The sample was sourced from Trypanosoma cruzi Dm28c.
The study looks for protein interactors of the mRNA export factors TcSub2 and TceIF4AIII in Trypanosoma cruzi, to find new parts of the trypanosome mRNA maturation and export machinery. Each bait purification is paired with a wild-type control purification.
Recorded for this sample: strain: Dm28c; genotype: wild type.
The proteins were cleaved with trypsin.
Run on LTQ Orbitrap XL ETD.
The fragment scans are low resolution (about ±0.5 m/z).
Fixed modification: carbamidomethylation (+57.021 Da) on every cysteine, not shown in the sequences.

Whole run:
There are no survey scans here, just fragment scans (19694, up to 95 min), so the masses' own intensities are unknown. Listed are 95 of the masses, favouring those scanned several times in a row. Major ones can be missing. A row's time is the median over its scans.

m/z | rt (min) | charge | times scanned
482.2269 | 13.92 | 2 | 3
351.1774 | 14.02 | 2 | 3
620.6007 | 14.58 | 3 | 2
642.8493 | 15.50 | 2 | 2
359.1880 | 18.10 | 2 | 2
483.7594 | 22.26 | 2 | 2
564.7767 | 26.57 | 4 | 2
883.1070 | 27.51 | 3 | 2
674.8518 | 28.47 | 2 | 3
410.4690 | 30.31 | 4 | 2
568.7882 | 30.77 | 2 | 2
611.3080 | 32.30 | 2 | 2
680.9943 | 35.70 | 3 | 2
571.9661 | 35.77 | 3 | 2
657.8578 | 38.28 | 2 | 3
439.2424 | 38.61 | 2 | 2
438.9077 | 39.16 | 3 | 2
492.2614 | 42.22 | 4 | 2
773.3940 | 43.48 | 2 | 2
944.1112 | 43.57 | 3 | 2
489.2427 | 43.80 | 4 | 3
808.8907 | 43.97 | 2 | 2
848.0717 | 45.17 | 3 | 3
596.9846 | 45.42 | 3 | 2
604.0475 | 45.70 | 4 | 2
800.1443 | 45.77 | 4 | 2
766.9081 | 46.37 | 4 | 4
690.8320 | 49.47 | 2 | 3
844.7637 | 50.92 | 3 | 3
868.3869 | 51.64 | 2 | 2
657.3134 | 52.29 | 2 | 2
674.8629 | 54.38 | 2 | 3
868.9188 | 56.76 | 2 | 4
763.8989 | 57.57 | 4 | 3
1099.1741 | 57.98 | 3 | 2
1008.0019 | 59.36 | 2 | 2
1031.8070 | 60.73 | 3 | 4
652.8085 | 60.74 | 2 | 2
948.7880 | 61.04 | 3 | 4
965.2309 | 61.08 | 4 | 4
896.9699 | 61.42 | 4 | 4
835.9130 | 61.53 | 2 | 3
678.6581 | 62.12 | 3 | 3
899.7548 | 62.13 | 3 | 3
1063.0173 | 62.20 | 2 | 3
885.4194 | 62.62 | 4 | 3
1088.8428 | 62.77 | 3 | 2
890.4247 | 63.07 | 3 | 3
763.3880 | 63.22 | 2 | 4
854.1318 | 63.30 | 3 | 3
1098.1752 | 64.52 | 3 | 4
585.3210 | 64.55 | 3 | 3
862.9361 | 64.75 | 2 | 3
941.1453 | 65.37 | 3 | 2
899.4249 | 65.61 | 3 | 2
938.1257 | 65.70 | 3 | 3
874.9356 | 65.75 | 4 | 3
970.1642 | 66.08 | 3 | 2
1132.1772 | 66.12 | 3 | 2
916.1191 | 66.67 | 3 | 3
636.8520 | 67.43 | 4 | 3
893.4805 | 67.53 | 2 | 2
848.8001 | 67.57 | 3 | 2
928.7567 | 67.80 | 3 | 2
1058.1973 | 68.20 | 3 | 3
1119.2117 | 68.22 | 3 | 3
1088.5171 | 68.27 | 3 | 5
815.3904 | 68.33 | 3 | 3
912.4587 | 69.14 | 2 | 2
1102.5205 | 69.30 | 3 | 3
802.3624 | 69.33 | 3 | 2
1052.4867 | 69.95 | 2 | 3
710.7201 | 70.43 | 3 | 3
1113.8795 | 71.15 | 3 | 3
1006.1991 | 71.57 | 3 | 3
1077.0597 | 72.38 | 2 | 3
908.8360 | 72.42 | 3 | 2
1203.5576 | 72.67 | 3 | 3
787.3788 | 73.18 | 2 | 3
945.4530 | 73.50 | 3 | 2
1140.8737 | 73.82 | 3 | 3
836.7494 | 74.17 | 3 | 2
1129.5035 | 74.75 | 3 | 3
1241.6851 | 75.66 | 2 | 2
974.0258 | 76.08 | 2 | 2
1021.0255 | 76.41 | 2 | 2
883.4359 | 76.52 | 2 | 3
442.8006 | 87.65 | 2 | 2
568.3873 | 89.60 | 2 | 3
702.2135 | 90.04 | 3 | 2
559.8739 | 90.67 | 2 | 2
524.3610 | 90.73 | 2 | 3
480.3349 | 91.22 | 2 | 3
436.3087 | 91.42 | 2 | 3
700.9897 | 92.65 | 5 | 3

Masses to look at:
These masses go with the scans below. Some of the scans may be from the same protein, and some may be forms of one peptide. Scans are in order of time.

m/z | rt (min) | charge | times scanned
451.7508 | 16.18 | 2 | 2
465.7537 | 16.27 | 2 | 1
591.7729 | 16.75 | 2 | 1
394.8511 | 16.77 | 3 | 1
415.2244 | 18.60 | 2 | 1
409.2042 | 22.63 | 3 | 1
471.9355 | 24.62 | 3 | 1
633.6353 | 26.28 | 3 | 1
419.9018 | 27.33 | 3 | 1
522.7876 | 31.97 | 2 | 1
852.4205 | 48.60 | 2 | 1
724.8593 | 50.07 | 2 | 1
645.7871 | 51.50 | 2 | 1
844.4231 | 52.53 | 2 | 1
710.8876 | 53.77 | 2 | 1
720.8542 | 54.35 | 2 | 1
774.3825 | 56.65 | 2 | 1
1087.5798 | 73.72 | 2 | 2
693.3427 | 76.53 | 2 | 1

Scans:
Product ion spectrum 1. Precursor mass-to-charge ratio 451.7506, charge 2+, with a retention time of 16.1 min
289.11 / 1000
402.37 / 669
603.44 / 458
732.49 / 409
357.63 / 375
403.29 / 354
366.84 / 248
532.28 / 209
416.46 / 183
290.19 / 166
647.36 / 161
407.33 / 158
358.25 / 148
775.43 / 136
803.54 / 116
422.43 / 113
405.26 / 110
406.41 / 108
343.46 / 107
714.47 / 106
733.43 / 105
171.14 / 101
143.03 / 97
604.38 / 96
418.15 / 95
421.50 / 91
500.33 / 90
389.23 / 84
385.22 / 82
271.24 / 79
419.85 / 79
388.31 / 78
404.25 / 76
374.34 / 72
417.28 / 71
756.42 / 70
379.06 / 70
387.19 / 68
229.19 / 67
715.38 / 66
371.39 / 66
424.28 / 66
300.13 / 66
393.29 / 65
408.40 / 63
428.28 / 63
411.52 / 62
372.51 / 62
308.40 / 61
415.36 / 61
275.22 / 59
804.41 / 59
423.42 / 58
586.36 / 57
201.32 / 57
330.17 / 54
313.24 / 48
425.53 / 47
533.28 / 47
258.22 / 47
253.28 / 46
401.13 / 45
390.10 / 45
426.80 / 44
Candidates, best first:
#1 VAEAEKQK: firm
Identified fragments: 275.22 y2 | 532.28 y4 | 603.44 y5 | 732.49 y6 | 366.84 y6 2+ | 803.54 y7 | 402.37 y7 2+ | 171.14 b2 | 300.13 b3 | 371.39 b4 | 500.33 b5 | 756.42 b7 | 385.22 y3-H2O | 586.36 y5-NH3 | 714.47 y6-H2O | 143.03 a2 | 533.28 y4 isotope | 604.38 y5 isotope | 733.43 y6 isotope | 804.41 y7 isotope

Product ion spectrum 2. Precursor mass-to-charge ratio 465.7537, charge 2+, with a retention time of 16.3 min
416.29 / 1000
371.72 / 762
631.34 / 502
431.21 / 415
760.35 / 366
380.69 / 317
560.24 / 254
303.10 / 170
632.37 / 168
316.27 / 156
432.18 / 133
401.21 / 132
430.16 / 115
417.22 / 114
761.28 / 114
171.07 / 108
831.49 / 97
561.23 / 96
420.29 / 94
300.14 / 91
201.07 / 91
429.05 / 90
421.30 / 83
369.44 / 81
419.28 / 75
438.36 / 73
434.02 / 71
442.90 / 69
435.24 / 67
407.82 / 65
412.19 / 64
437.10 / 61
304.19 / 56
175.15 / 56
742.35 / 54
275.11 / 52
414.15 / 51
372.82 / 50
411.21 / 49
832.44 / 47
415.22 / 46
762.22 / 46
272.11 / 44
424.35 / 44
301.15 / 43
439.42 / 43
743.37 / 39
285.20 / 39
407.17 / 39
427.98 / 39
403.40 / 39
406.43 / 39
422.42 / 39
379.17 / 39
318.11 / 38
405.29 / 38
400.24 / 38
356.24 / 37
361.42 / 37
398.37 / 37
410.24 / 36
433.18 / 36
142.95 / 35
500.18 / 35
Candidates, best first:
#1 VAEAEKQR: good
#2 AVEAEKQR: speculative
Identified fragments (first sequence): 175.15 y1 | 303.10 y2 | 431.21 y3 | 560.24 y4 | 631.34 y5 | 316.27 y5 2+ | 760.35 y6 | 380.69 y6 2+ | 831.49 y7 | 416.29 y7 2+ | 171.07 b2 | 300.14 b3 | 500.18 b5 | 285.20 y2-H2O | 742.35 y6-H2O | 371.72 y6-H2O 2+ | 272.11 a3 | 432.18 y3 isotope | 561.23 y4 isotope | 632.37 y5 isotope | 761.28 y6 isotope | 832.44 y7 isotope

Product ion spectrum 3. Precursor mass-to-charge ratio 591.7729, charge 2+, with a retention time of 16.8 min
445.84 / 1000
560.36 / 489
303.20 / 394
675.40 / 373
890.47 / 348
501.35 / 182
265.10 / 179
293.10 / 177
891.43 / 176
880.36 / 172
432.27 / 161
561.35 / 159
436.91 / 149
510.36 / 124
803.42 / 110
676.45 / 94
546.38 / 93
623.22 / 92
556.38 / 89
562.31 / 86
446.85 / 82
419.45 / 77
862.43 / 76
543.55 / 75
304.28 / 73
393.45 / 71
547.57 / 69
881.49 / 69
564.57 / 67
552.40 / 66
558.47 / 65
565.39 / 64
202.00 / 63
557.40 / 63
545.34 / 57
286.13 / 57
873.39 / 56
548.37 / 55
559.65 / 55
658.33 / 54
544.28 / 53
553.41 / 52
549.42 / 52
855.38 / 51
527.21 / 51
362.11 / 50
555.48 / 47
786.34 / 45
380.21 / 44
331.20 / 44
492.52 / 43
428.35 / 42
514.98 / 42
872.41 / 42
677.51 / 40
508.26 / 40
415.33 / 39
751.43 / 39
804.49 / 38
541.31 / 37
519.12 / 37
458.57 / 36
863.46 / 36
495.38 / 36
Candidates, best first:
#1 YESQDKEQR: firm
Identified fragments: 303.20 y2 | 432.27 y3 | 560.36 y4 | 675.40 y5 | 803.42 y6 | 890.47 y7 | 445.84 y7 2+ | 510.36 y8 2+ | 293.10 b2 | 380.21 b3 | 508.26 b4 | 623.22 b5 | 751.43 b6 | 880.36 b7 | 286.13 y2-NH3 | 658.33 y5-NH3 | 872.41 y7-H2O | 873.39 y7-NH3 | 436.91 y7-H2O 2+ | 501.35 y8-H2O 2+ | 362.11 b3-H2O | 862.43 b7-H2O | 265.10 a2 | 561.35 y4 isotope | 676.45 y5 isotope | 804.49 y6 isotope | 881.49 b7 isotope | 891.43 y7 isotope

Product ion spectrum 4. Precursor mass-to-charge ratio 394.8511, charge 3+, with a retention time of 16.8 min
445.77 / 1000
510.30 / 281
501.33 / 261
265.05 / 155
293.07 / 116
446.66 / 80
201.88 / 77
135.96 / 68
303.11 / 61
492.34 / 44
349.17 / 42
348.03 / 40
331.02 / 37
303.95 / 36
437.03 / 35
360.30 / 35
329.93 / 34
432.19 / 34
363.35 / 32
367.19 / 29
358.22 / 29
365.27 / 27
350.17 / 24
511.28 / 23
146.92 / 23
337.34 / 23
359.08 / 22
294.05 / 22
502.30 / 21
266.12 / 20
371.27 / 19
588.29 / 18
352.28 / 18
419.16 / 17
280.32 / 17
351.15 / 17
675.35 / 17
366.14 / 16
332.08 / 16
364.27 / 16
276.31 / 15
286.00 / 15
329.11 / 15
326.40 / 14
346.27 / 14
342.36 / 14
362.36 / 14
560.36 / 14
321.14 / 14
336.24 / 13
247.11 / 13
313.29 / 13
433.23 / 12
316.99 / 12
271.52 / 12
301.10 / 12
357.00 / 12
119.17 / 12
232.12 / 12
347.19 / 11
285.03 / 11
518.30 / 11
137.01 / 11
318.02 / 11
The same neutral mass as scan 3, in a different charge state and at about the same time. Shared peaks include that scan's b2, y3, y7 2+ and y8 2+.
Candidates, best first:
#1 YESQDKEQR: firm
Identified fragments: 432.19 y3 | 445.77 y7 2+ | 510.30 y8 2+ | 293.07 b2 | 501.33 y8-H2O 2+ | 265.05 a2 | 433.23 y3 isotope

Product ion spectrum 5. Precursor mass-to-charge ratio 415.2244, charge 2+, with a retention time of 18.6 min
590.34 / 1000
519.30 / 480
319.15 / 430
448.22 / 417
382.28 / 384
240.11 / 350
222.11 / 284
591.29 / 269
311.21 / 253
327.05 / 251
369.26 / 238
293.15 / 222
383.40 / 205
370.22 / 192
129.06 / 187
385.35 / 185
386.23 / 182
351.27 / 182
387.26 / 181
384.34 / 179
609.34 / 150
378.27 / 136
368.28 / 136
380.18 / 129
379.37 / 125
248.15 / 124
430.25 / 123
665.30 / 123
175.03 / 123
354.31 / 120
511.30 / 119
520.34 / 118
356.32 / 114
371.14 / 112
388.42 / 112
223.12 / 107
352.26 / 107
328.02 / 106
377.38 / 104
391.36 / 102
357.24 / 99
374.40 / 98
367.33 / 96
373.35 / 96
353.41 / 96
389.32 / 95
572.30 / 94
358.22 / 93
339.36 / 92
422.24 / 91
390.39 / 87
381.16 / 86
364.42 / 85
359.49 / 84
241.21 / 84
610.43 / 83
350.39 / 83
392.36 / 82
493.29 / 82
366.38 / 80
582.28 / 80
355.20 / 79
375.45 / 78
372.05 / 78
Candidates, best first:
#1 (pyro)-QKAAEATK: firm
Identified fragments: 248.15 y2 | 319.15 y3 | 448.22 y4 | 519.30 y5 | 590.34 y6 | 240.11 b2 | 311.21 b3 | 382.28 b4 | 511.30 b5 | 582.28 b6 | 430.25 y4-H2O | 572.30 y6-H2O | 222.11 b2-H2O | 293.15 b3-H2O | 493.29 b5-H2O | 665.30 b7-H2O | 520.34 y5 isotope | 591.29 y6 isotope

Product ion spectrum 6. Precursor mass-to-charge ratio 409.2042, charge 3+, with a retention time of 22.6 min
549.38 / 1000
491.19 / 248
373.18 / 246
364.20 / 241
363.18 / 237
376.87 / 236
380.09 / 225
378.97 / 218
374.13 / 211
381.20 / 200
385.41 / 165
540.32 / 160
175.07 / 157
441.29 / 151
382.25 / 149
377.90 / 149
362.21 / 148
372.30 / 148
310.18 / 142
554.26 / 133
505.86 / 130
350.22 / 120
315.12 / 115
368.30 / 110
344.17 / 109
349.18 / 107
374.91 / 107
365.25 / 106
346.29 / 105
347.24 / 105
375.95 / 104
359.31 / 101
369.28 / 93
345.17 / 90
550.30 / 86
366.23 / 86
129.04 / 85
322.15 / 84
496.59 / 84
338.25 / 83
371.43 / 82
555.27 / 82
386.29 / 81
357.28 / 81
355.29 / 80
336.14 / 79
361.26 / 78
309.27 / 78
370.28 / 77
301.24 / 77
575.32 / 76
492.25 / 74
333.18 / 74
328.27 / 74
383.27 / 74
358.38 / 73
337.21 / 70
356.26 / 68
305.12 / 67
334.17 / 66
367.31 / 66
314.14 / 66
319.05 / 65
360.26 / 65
Candidates, best first:
#1 KSEFDKGQMR: firm
Identified fragments: 175.07 y1 | 491.19 y4 | 310.18 y5 2+ | 441.29 y7 2+ | 505.86 y8 2+ | 549.38 y9 2+

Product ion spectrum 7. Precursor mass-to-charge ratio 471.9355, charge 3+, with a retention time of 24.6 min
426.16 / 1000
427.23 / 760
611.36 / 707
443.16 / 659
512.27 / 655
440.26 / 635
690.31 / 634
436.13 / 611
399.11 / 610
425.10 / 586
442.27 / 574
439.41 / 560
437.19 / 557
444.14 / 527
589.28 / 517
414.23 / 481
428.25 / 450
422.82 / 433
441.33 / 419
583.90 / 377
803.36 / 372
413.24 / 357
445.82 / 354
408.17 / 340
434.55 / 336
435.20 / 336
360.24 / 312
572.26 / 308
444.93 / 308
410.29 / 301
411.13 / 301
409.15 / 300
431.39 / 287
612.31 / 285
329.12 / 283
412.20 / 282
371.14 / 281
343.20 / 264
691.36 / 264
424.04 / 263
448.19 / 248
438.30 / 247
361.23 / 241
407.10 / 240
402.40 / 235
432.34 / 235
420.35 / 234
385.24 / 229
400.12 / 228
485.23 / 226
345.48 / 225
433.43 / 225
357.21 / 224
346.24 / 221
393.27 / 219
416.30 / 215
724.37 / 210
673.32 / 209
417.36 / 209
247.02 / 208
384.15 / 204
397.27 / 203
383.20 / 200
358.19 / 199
Candidates, best first:
#1 RNQIVLTNDKGR: tentative
#2 RNQIVITNDKGR: tentative
Identified fragments (first sequence): 360.24 y3 | 589.28 y5 | 690.31 y6 | 803.36 y7 | 402.40 y7 2+ | 572.26 y10 2+ | 399.11 b3 | 512.27 b4 | 611.36 b5 | 724.37 b6 | 413.24 b7 2+ | 343.20 y3-NH3 | 673.32 y6-NH3 | 371.14 a3 | 400.12 b3 isotope | 612.31 b5 isotope | 691.36 y6 isotope

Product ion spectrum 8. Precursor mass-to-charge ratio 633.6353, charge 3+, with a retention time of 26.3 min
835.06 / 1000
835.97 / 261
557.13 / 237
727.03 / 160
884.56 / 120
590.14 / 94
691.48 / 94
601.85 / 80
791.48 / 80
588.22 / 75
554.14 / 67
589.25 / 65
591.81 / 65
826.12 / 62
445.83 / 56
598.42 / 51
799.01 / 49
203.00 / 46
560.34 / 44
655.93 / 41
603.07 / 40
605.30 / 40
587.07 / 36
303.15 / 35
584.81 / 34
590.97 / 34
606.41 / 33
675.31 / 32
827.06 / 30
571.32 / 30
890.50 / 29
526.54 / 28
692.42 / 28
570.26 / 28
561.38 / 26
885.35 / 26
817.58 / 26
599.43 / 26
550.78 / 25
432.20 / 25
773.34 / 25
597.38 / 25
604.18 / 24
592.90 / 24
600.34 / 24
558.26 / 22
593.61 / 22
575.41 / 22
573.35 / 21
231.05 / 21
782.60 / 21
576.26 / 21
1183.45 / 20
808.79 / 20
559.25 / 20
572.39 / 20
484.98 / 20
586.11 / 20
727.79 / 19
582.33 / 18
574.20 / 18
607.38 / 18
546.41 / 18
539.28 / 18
Against scan 3, the neutral mass is about 716.35 Da heavier. Shared peaks include that scan's y2, y3, y4, y5 and y7.
Candidates, best first:
#1 MVSEAAKYESQDKEQR: firm
Identified fragments: 303.15 y2 | 432.20 y3 | 560.34 y4 | 675.31 y5 | 890.50 y7 | 591.81 y9 2+ | 655.93 y10 2+ | 691.48 y11 2+ | 727.03 y12 2+ | 791.48 y13 2+ | 835.06 y14 2+ | 557.13 y14 3+ | 884.56 y15 2+ | 590.14 y15 3+ | 231.05 b2 | 799.01 b14 2+ | 571.32 b6-H2O

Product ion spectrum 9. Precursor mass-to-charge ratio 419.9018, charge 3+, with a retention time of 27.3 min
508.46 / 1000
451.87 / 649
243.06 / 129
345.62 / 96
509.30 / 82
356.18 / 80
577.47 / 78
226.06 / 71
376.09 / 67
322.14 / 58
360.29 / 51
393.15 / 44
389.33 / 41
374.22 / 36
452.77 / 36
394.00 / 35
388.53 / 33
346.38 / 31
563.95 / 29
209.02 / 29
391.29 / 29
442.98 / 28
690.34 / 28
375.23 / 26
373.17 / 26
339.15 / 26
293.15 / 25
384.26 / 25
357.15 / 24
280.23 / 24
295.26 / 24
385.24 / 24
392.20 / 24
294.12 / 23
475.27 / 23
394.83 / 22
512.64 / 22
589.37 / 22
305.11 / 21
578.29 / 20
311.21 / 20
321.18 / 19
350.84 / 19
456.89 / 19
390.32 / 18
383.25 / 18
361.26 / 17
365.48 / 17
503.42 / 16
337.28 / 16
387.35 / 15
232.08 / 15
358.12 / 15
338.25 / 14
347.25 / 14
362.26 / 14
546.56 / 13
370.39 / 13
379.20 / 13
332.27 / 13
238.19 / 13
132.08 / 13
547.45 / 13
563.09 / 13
Candidates, best first:
#1 NQIVLTNDKGR: tentative
#2 NQIVITNDKGR: tentative
Identified fragments (first sequence): 360.29 y3 | 475.27 y4 | 589.37 y5 | 295.26 y5 2+ | 690.34 y6 | 345.62 y6 2+ | 451.87 y8 2+ | 508.46 y9 2+ | 243.06 b2 | 356.18 b3 | 226.06 b2-NH3 | 357.15 b3 isotope | 361.26 y3 isotope

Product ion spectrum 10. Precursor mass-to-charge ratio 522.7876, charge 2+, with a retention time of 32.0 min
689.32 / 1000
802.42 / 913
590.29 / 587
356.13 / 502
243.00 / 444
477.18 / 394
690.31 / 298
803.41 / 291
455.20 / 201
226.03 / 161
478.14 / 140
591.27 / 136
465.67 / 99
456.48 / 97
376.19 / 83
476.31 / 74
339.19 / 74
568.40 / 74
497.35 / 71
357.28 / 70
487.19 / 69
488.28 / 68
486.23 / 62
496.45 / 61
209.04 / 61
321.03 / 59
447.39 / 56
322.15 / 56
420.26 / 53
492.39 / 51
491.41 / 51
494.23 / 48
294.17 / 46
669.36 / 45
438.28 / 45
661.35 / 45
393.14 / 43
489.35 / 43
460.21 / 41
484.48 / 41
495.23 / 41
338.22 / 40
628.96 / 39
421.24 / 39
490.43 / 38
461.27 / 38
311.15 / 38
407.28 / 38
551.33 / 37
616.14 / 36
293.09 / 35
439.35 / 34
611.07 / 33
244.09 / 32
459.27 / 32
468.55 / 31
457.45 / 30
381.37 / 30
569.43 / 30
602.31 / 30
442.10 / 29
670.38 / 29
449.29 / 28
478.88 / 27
Candidates, best first:
#1 NQIVLTNDK: tentative
#2 NQIVITNDK: tentative
Identified fragments (first sequence): 376.19 y3 | 477.18 y4 | 590.29 y5 | 689.32 y6 | 802.42 y7 | 465.67 y8 2+ | 243.00 b2 | 356.13 b3 | 455.20 b4 | 669.36 b6 | 459.27 y4-H2O | 226.03 b2-NH3 | 338.22 b3-H2O | 339.19 b3-NH3 | 438.28 b4-NH3 | 551.33 b5-NH3 | 357.28 b3 isotope | 478.14 y4 isotope | 591.27 y5 isotope | 690.31 y6 isotope | 803.41 y7 isotope

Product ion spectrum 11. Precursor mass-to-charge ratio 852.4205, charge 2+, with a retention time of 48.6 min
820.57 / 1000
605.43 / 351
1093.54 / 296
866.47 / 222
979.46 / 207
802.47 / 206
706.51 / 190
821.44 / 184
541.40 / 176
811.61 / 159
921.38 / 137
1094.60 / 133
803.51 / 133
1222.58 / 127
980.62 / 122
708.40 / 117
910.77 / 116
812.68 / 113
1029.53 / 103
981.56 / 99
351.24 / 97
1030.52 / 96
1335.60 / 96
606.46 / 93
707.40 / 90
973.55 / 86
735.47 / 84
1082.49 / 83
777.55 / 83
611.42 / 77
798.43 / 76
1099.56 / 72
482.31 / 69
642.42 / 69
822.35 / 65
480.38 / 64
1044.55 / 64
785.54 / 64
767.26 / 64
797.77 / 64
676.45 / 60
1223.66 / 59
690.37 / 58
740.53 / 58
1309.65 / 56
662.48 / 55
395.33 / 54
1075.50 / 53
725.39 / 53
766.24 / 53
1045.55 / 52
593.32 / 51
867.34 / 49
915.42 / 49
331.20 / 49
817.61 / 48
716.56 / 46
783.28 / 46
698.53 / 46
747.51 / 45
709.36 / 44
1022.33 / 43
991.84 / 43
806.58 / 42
Candidates, best first:
#1 (pyro)-QKELENLCTPIM(ox)TK: firm
Identified fragments: 395.33 y3 | 605.43 y5 | 706.51 y6 | 866.47 y7 | 979.46 y8 | 1093.54 y9 | 1222.58 y10 | 1335.60 y11 | 482.31 b4 | 611.42 b5 | 725.39 b6 | 1099.56 b9 | 1309.65 b11 | 1075.50 y9-H2O | 351.24 b3-H2O | 593.32 b5-H2O | 708.40 b6-NH3 | 820.57 b7-H2O | 1082.49 b9-NH3 | 606.46 y5 isotope | 709.36 b6-NH3 isotope | 867.34 y7 isotope | 980.62 y8 isotope | 1094.60 y9 isotope | 1223.66 y10 isotope

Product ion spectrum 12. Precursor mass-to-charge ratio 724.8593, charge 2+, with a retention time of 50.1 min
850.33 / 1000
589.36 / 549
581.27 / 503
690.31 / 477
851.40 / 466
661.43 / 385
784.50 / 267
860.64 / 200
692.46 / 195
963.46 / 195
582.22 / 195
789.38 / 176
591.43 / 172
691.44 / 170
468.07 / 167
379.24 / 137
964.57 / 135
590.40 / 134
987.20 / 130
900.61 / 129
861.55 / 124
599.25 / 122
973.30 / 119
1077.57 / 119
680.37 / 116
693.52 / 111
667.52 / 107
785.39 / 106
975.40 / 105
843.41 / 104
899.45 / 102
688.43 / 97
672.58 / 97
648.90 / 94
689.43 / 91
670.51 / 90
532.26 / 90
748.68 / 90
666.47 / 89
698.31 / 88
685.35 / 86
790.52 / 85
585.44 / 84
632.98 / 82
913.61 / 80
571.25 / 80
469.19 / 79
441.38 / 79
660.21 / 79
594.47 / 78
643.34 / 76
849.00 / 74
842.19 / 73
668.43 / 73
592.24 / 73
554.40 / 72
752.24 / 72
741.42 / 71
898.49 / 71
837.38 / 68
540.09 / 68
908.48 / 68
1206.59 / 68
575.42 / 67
Candidates, best first:
#1 ELENLCTPIMTK: firm
Identified fragments: 379.24 y3 | 589.36 y5 | 690.31 y6 | 850.33 y7 | 963.46 y8 | 1077.57 y9 | 1206.59 y10 | 599.25 b5 | 468.07 b4-H2O | 581.27 b5-H2O | 741.42 b6-H2O | 842.19 b7-H2O | 843.41 b7-NH3 | 571.25 a5 or y5-H2O | 590.40 y5 isotope | 691.44 y6 isotope | 851.40 y7 isotope | 964.57 y8 isotope

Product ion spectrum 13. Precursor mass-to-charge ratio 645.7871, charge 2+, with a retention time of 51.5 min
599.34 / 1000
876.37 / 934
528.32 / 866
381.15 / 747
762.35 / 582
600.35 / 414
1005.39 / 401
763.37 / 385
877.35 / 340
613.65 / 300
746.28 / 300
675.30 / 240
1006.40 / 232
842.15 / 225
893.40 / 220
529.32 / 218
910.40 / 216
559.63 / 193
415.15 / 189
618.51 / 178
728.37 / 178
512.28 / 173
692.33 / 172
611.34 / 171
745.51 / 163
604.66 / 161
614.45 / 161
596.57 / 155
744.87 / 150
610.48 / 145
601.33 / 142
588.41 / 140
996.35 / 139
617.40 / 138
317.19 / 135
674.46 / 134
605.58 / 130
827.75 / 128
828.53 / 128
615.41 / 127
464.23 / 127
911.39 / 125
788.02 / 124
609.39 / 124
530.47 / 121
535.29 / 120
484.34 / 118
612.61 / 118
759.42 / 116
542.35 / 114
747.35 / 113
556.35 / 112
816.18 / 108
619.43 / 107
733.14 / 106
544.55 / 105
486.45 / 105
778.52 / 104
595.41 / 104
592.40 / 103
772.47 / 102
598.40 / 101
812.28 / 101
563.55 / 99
Candidates, best first:
#1 N(deam)GLENYAFSM(ox)K: firm
Identified fragments: 381.15 y3 | 528.32 y4 | 599.34 y5 | 762.35 y6 | 876.37 y7 | 1005.39 y8 | 588.41 y10 2+ | 415.15 b4 | 692.33 b6 | 910.40 b8 | 675.30 b6-NH3 | 746.28 b7-NH3 | 893.40 b8-NH3 | 600.35 y5 isotope | 747.35 b7-NH3 isotope | 877.35 y7 isotope | 911.39 b8 isotope | 1006.40 y8 isotope

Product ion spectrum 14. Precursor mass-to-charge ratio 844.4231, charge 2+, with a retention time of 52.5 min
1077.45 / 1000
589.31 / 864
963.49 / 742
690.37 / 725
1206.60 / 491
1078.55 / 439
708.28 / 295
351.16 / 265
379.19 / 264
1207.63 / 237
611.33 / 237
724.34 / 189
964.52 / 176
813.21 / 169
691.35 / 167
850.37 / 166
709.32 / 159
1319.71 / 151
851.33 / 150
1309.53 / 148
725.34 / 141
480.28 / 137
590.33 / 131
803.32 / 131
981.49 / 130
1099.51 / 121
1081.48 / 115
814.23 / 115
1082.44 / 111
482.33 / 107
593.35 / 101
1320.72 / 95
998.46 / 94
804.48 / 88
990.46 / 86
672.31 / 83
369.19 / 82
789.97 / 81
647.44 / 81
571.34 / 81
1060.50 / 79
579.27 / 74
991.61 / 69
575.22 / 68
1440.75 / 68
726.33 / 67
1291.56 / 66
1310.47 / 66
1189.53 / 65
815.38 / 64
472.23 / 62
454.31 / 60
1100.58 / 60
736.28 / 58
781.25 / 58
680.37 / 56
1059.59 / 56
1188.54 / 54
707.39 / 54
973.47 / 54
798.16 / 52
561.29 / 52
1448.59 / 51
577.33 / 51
Compared with scan 11, this peptide measures about 15.99 Da lighter. The peaks in common include scan 11's b4, b5, b6, b9 and b11. Shifted by that mass: that scan's y3 to 379.19, y5 to 589.31, y6 to 690.37, y7 to 850.37, y8 to 963.49.
Candidates, best first:
#1 (pyro)-QKELENLCTPIMTK: firm
Identified fragments: 379.19 y3 | 589.31 y5 | 690.37 y6 | 850.37 y7 | 963.49 y8 | 1077.45 y9 | 1206.60 y10 | 1319.71 y11 | 1448.59 y12 | 369.19 b3 | 482.33 b4 | 611.33 b5 | 725.34 b6 | 998.46 b8 | 1099.51 b9 | 1309.53 b11 | 1440.75 b12 | 571.34 y5-H2O | 672.31 y6-H2O | 1059.59 y9-H2O | 1060.50 y9-NH3 | 1188.54 y10-H2O | 1189.53 y10-NH3 | 351.16 b3-H2O | 593.35 b5-H2O | 707.39 b6-H2O | 708.28 b6-NH3 | 981.49 b8-NH3 | 1081.48 b9-H2O | 1291.56 b11-H2O | 454.31 a4 | 590.33 y5 isotope | 691.35 y6 isotope | 709.32 b6-NH3 isotope | 726.33 b6 isotope | 964.52 y8 isotope | 1078.55 y9 isotope | 1100.58 b9 isotope | 1207.63 y10 isotope | 1310.47 b11 isotope | 1320.72 y11 isotope

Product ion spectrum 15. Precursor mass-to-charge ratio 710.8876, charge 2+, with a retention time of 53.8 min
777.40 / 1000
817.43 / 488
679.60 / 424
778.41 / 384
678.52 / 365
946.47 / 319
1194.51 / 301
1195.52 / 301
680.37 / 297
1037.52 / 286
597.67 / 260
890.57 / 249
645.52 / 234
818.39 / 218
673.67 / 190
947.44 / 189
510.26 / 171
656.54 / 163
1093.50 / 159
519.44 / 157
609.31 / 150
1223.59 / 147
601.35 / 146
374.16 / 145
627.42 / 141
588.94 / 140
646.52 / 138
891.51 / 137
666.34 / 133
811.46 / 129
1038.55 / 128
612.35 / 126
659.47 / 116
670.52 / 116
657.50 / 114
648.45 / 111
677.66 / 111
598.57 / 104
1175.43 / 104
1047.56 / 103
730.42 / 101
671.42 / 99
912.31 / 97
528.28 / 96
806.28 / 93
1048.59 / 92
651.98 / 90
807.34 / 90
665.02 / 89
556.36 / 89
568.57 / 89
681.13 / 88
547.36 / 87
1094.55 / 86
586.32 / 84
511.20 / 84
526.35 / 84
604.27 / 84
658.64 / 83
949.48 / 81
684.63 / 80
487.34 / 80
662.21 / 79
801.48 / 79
Candidates, best first:
#1 LITFESENINLK: firm
Identified fragments: 374.16 y3 | 487.34 y4 | 601.35 y5 | 730.42 y6 | 817.43 y7 | 946.47 y8 | 1093.50 y9 | 547.36 y9 2+ | 1194.51 y10 | 604.27 b5 | 1047.56 b9 | 586.32 b5-H2O | 818.39 y7 isotope | 947.44 y8 isotope | 1094.55 y9 isotope

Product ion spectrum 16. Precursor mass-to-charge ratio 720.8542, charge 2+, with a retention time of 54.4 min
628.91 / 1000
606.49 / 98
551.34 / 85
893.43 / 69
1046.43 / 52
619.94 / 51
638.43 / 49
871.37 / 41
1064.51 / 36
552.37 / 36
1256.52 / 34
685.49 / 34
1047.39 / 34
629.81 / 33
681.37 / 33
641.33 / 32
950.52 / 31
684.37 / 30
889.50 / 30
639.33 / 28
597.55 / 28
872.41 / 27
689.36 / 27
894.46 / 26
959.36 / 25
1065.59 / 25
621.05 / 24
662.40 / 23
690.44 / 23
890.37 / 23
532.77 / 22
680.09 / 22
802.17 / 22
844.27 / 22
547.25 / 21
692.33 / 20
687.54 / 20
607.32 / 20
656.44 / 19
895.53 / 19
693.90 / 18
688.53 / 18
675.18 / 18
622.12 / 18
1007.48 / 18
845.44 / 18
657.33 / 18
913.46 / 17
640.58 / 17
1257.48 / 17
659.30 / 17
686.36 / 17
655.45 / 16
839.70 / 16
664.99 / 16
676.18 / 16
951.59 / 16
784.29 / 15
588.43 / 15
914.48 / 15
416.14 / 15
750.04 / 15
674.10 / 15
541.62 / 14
Candidates, best first:
#1 ALPLSDEYFETR: firm
Identified fragments: 844.27 y6 | 959.36 y7 | 1046.43 y8 | 1256.52 y10 | 628.91 y10 2+ | 685.49 y11 2+ | 889.50 b8 | 871.37 b8-H2O | 872.41 b8-H2O isotope | 1047.39 y8 isotope | 1257.48 y10 isotope

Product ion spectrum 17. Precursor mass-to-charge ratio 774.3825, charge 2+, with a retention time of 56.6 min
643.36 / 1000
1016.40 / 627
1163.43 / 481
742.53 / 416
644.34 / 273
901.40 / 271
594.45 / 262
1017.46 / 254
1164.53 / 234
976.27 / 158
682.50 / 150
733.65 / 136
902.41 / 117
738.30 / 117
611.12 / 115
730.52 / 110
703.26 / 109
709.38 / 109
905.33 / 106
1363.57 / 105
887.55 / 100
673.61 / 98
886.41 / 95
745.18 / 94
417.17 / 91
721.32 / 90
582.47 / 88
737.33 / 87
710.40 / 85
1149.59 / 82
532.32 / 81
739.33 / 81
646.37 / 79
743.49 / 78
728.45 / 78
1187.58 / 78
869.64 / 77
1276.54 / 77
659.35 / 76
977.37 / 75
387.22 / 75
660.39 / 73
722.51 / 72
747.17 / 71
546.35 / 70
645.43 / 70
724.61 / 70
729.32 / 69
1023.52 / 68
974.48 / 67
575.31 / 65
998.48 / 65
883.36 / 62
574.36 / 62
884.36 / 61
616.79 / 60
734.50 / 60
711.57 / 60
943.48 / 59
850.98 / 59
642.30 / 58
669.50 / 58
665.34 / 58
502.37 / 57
Candidates, best first:
#1 IASLFDEEPELER: firm
Identified fragments: 417.17 y3 | 546.35 y4 | 643.36 y5 | 901.40 y7 | 1016.40 y8 | 1163.43 y9 | 582.47 y9 2+ | 1276.54 y10 | 1363.57 y11 | 682.50 y11 2+ | 532.32 b5 | 905.33 b8 | 883.36 y7-H2O | 998.48 y8-H2O | 974.48 a9 | 644.34 y5 isotope | 902.41 y7 isotope | 1017.46 y8 isotope | 1164.53 y9 isotope

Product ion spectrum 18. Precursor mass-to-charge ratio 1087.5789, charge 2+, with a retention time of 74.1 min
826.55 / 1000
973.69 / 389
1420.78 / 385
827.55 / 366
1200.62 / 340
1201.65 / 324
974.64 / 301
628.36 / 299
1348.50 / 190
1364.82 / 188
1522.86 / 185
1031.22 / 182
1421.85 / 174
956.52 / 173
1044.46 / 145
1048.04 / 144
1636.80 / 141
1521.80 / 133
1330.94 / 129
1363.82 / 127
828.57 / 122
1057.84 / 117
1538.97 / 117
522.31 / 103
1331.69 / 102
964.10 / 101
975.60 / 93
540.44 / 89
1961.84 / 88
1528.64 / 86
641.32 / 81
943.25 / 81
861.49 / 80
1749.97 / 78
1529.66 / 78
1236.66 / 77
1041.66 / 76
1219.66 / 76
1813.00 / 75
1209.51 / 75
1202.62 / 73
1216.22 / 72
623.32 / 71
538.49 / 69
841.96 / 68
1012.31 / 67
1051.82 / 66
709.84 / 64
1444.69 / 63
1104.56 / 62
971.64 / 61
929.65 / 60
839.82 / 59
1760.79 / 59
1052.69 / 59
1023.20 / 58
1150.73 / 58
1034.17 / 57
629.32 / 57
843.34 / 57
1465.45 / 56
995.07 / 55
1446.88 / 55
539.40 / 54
Candidates, best first:
#1 IPDVLDTGYLNFPTPSVLGR: firm
Identified fragments: 628.36 y6 | 826.55 y8 | 973.69 y9 | 1200.62 y11 | 1363.82 y12 | 1420.78 y13 | 1521.80 y14 | 1636.80 y15 | 1749.97 y16 | 1031.22 y19 2+ | 538.49 b5 | 1348.50 b12 | 1528.64 b14-H2O | 1813.00 b17-NH3 | 956.52 b9-H2O or y9-NH3 | 629.32 y6 isotope | 827.55 y8 isotope | 1421.85 y13 isotope

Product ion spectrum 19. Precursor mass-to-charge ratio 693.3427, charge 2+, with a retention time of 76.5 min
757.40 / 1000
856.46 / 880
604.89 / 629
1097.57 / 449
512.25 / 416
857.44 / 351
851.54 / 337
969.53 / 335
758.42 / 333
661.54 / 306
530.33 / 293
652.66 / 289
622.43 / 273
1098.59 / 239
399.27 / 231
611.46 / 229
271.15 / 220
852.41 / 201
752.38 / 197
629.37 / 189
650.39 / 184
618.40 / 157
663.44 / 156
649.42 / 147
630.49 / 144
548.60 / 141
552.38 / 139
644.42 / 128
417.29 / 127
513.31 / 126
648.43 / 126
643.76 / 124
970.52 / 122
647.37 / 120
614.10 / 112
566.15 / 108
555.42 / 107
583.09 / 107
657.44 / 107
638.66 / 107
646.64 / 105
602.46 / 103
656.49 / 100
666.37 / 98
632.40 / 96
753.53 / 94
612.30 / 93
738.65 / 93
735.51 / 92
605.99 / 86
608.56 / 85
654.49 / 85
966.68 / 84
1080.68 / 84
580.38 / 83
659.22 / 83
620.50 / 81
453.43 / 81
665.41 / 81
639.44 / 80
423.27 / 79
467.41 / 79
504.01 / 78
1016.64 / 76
Candidates, best first:
#1 (ac)-VM(ox)QLVSDFFGGK: tentative
Identified fragments: 555.42 y5 | 757.40 y7 | 856.46 y8 | 969.53 y9 | 1097.57 y10 | 417.29 b3 | 530.33 b4 | 629.37 b5 | 271.15 b2-H2O | 399.27 b3-H2O | 512.25 b4-H2O | 758.42 y7 isotope | 857.44 y8 isotope | 970.52 y9 isotope | 1098.59 y10 isotope

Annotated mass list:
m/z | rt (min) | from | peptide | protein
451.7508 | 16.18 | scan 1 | VAEAEKQK | R27-2 protein, putative (Q4DV01)
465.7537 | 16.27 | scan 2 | VAEAEKQR | R27-2 protein, putative (Q4DV01)
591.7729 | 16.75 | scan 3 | YESQDKEQR | Putative heat shock protein 70 (Hsp70) (A0A2V2UPX3)
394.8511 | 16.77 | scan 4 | YESQDKEQR | Putative heat shock protein 70 (Hsp70) (A0A2V2UPX3)
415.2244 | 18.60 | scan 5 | (pyro)-QKAAEATK | R27-2 protein, putative (Q4DV01)
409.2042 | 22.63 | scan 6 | KSEFDKGQMR | R27-2 protein, putative (Q4DV01)
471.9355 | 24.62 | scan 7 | RNQIVLTNDKGR (I or L uncertain) | Putative heat shock protein 70 (Hsp70) (A0A2V2UPX3)
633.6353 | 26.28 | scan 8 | MVSEAAKYESQDKEQR | Putative heat shock protein 70 (Hsp70) (A0A2V2UPX3)
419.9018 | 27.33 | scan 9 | NQIVLTNDKGR (I or L uncertain) | Putative heat shock protein 70 (Hsp70) (A0A2V2UPX3)
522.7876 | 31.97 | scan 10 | NQIVLTNDK (I or L uncertain) | Putative heat shock protein 70 (Hsp70) (A0A2V2UPX3)
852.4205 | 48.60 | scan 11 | (pyro)-QKELENLCTPIM(ox)TK | Putative heat shock protein 70 (Hsp70) (A0A2V2UPX3)
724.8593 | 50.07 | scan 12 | ELENLCTPIMTK | Putative heat shock protein 70 (Hsp70) (A0A2V2UPX3)
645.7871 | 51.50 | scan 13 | N(deam)GLENYAFSM(ox)K | Putative heat shock protein 70 (Hsp70) (A0A2V2UPX3)
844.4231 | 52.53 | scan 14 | (pyro)-QKELENLCTPIMTK | Putative heat shock protein 70 (Hsp70) (A0A2V2UPX3)
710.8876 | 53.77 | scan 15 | LITFESENINLK | R27-2 protein, putative (Q4DV01)
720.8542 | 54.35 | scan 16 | ALPLSDEYFETR | Calpain-like cysteine peptidase (V5D9Y2)
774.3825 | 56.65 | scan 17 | IASLFDEEPELER | Calpain-like cysteine peptidase (V5D9Y2)
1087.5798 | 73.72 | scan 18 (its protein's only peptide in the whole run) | IPDVLDTGYLNFPTPSVLGR | B box-type domain-containing protein (V5BQ77) (rests on one peptide)
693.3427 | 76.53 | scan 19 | (ac)-VM(ox)QLVSDFFGGK (only a guess) | Putative heat shock protein 70 (Hsp70) (A0A2V2UPX3), if the peptide is right

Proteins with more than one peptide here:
- Scans 1, 2, 5, 6 and 15: 5 peptides of R27-2 protein, putative (Tc00.1047053506811.160, Q4DV01). These scans cover residues 76-85, 151-162, 203-218 and 253-260 of its 1138 residues.
- Scans 3, 4, 7, 8, 9, 10, 11, 12, 13 and 14: 8 peptides of Putative heat shock protein 70 (Hsp70) (C4B63_133g58, A0A2V2UPX3). These scans cover residues 501-512, 521-536, 543-553 and 599-612 of its 686 residues. Scan 19 may belong here too.
- Scans 16 and 17: 2 peptides of Calpain-like cysteine peptidase (TCDM_07700, V5D9Y2). These scans cover residues 240-251 and 512-524 of its 850 residues.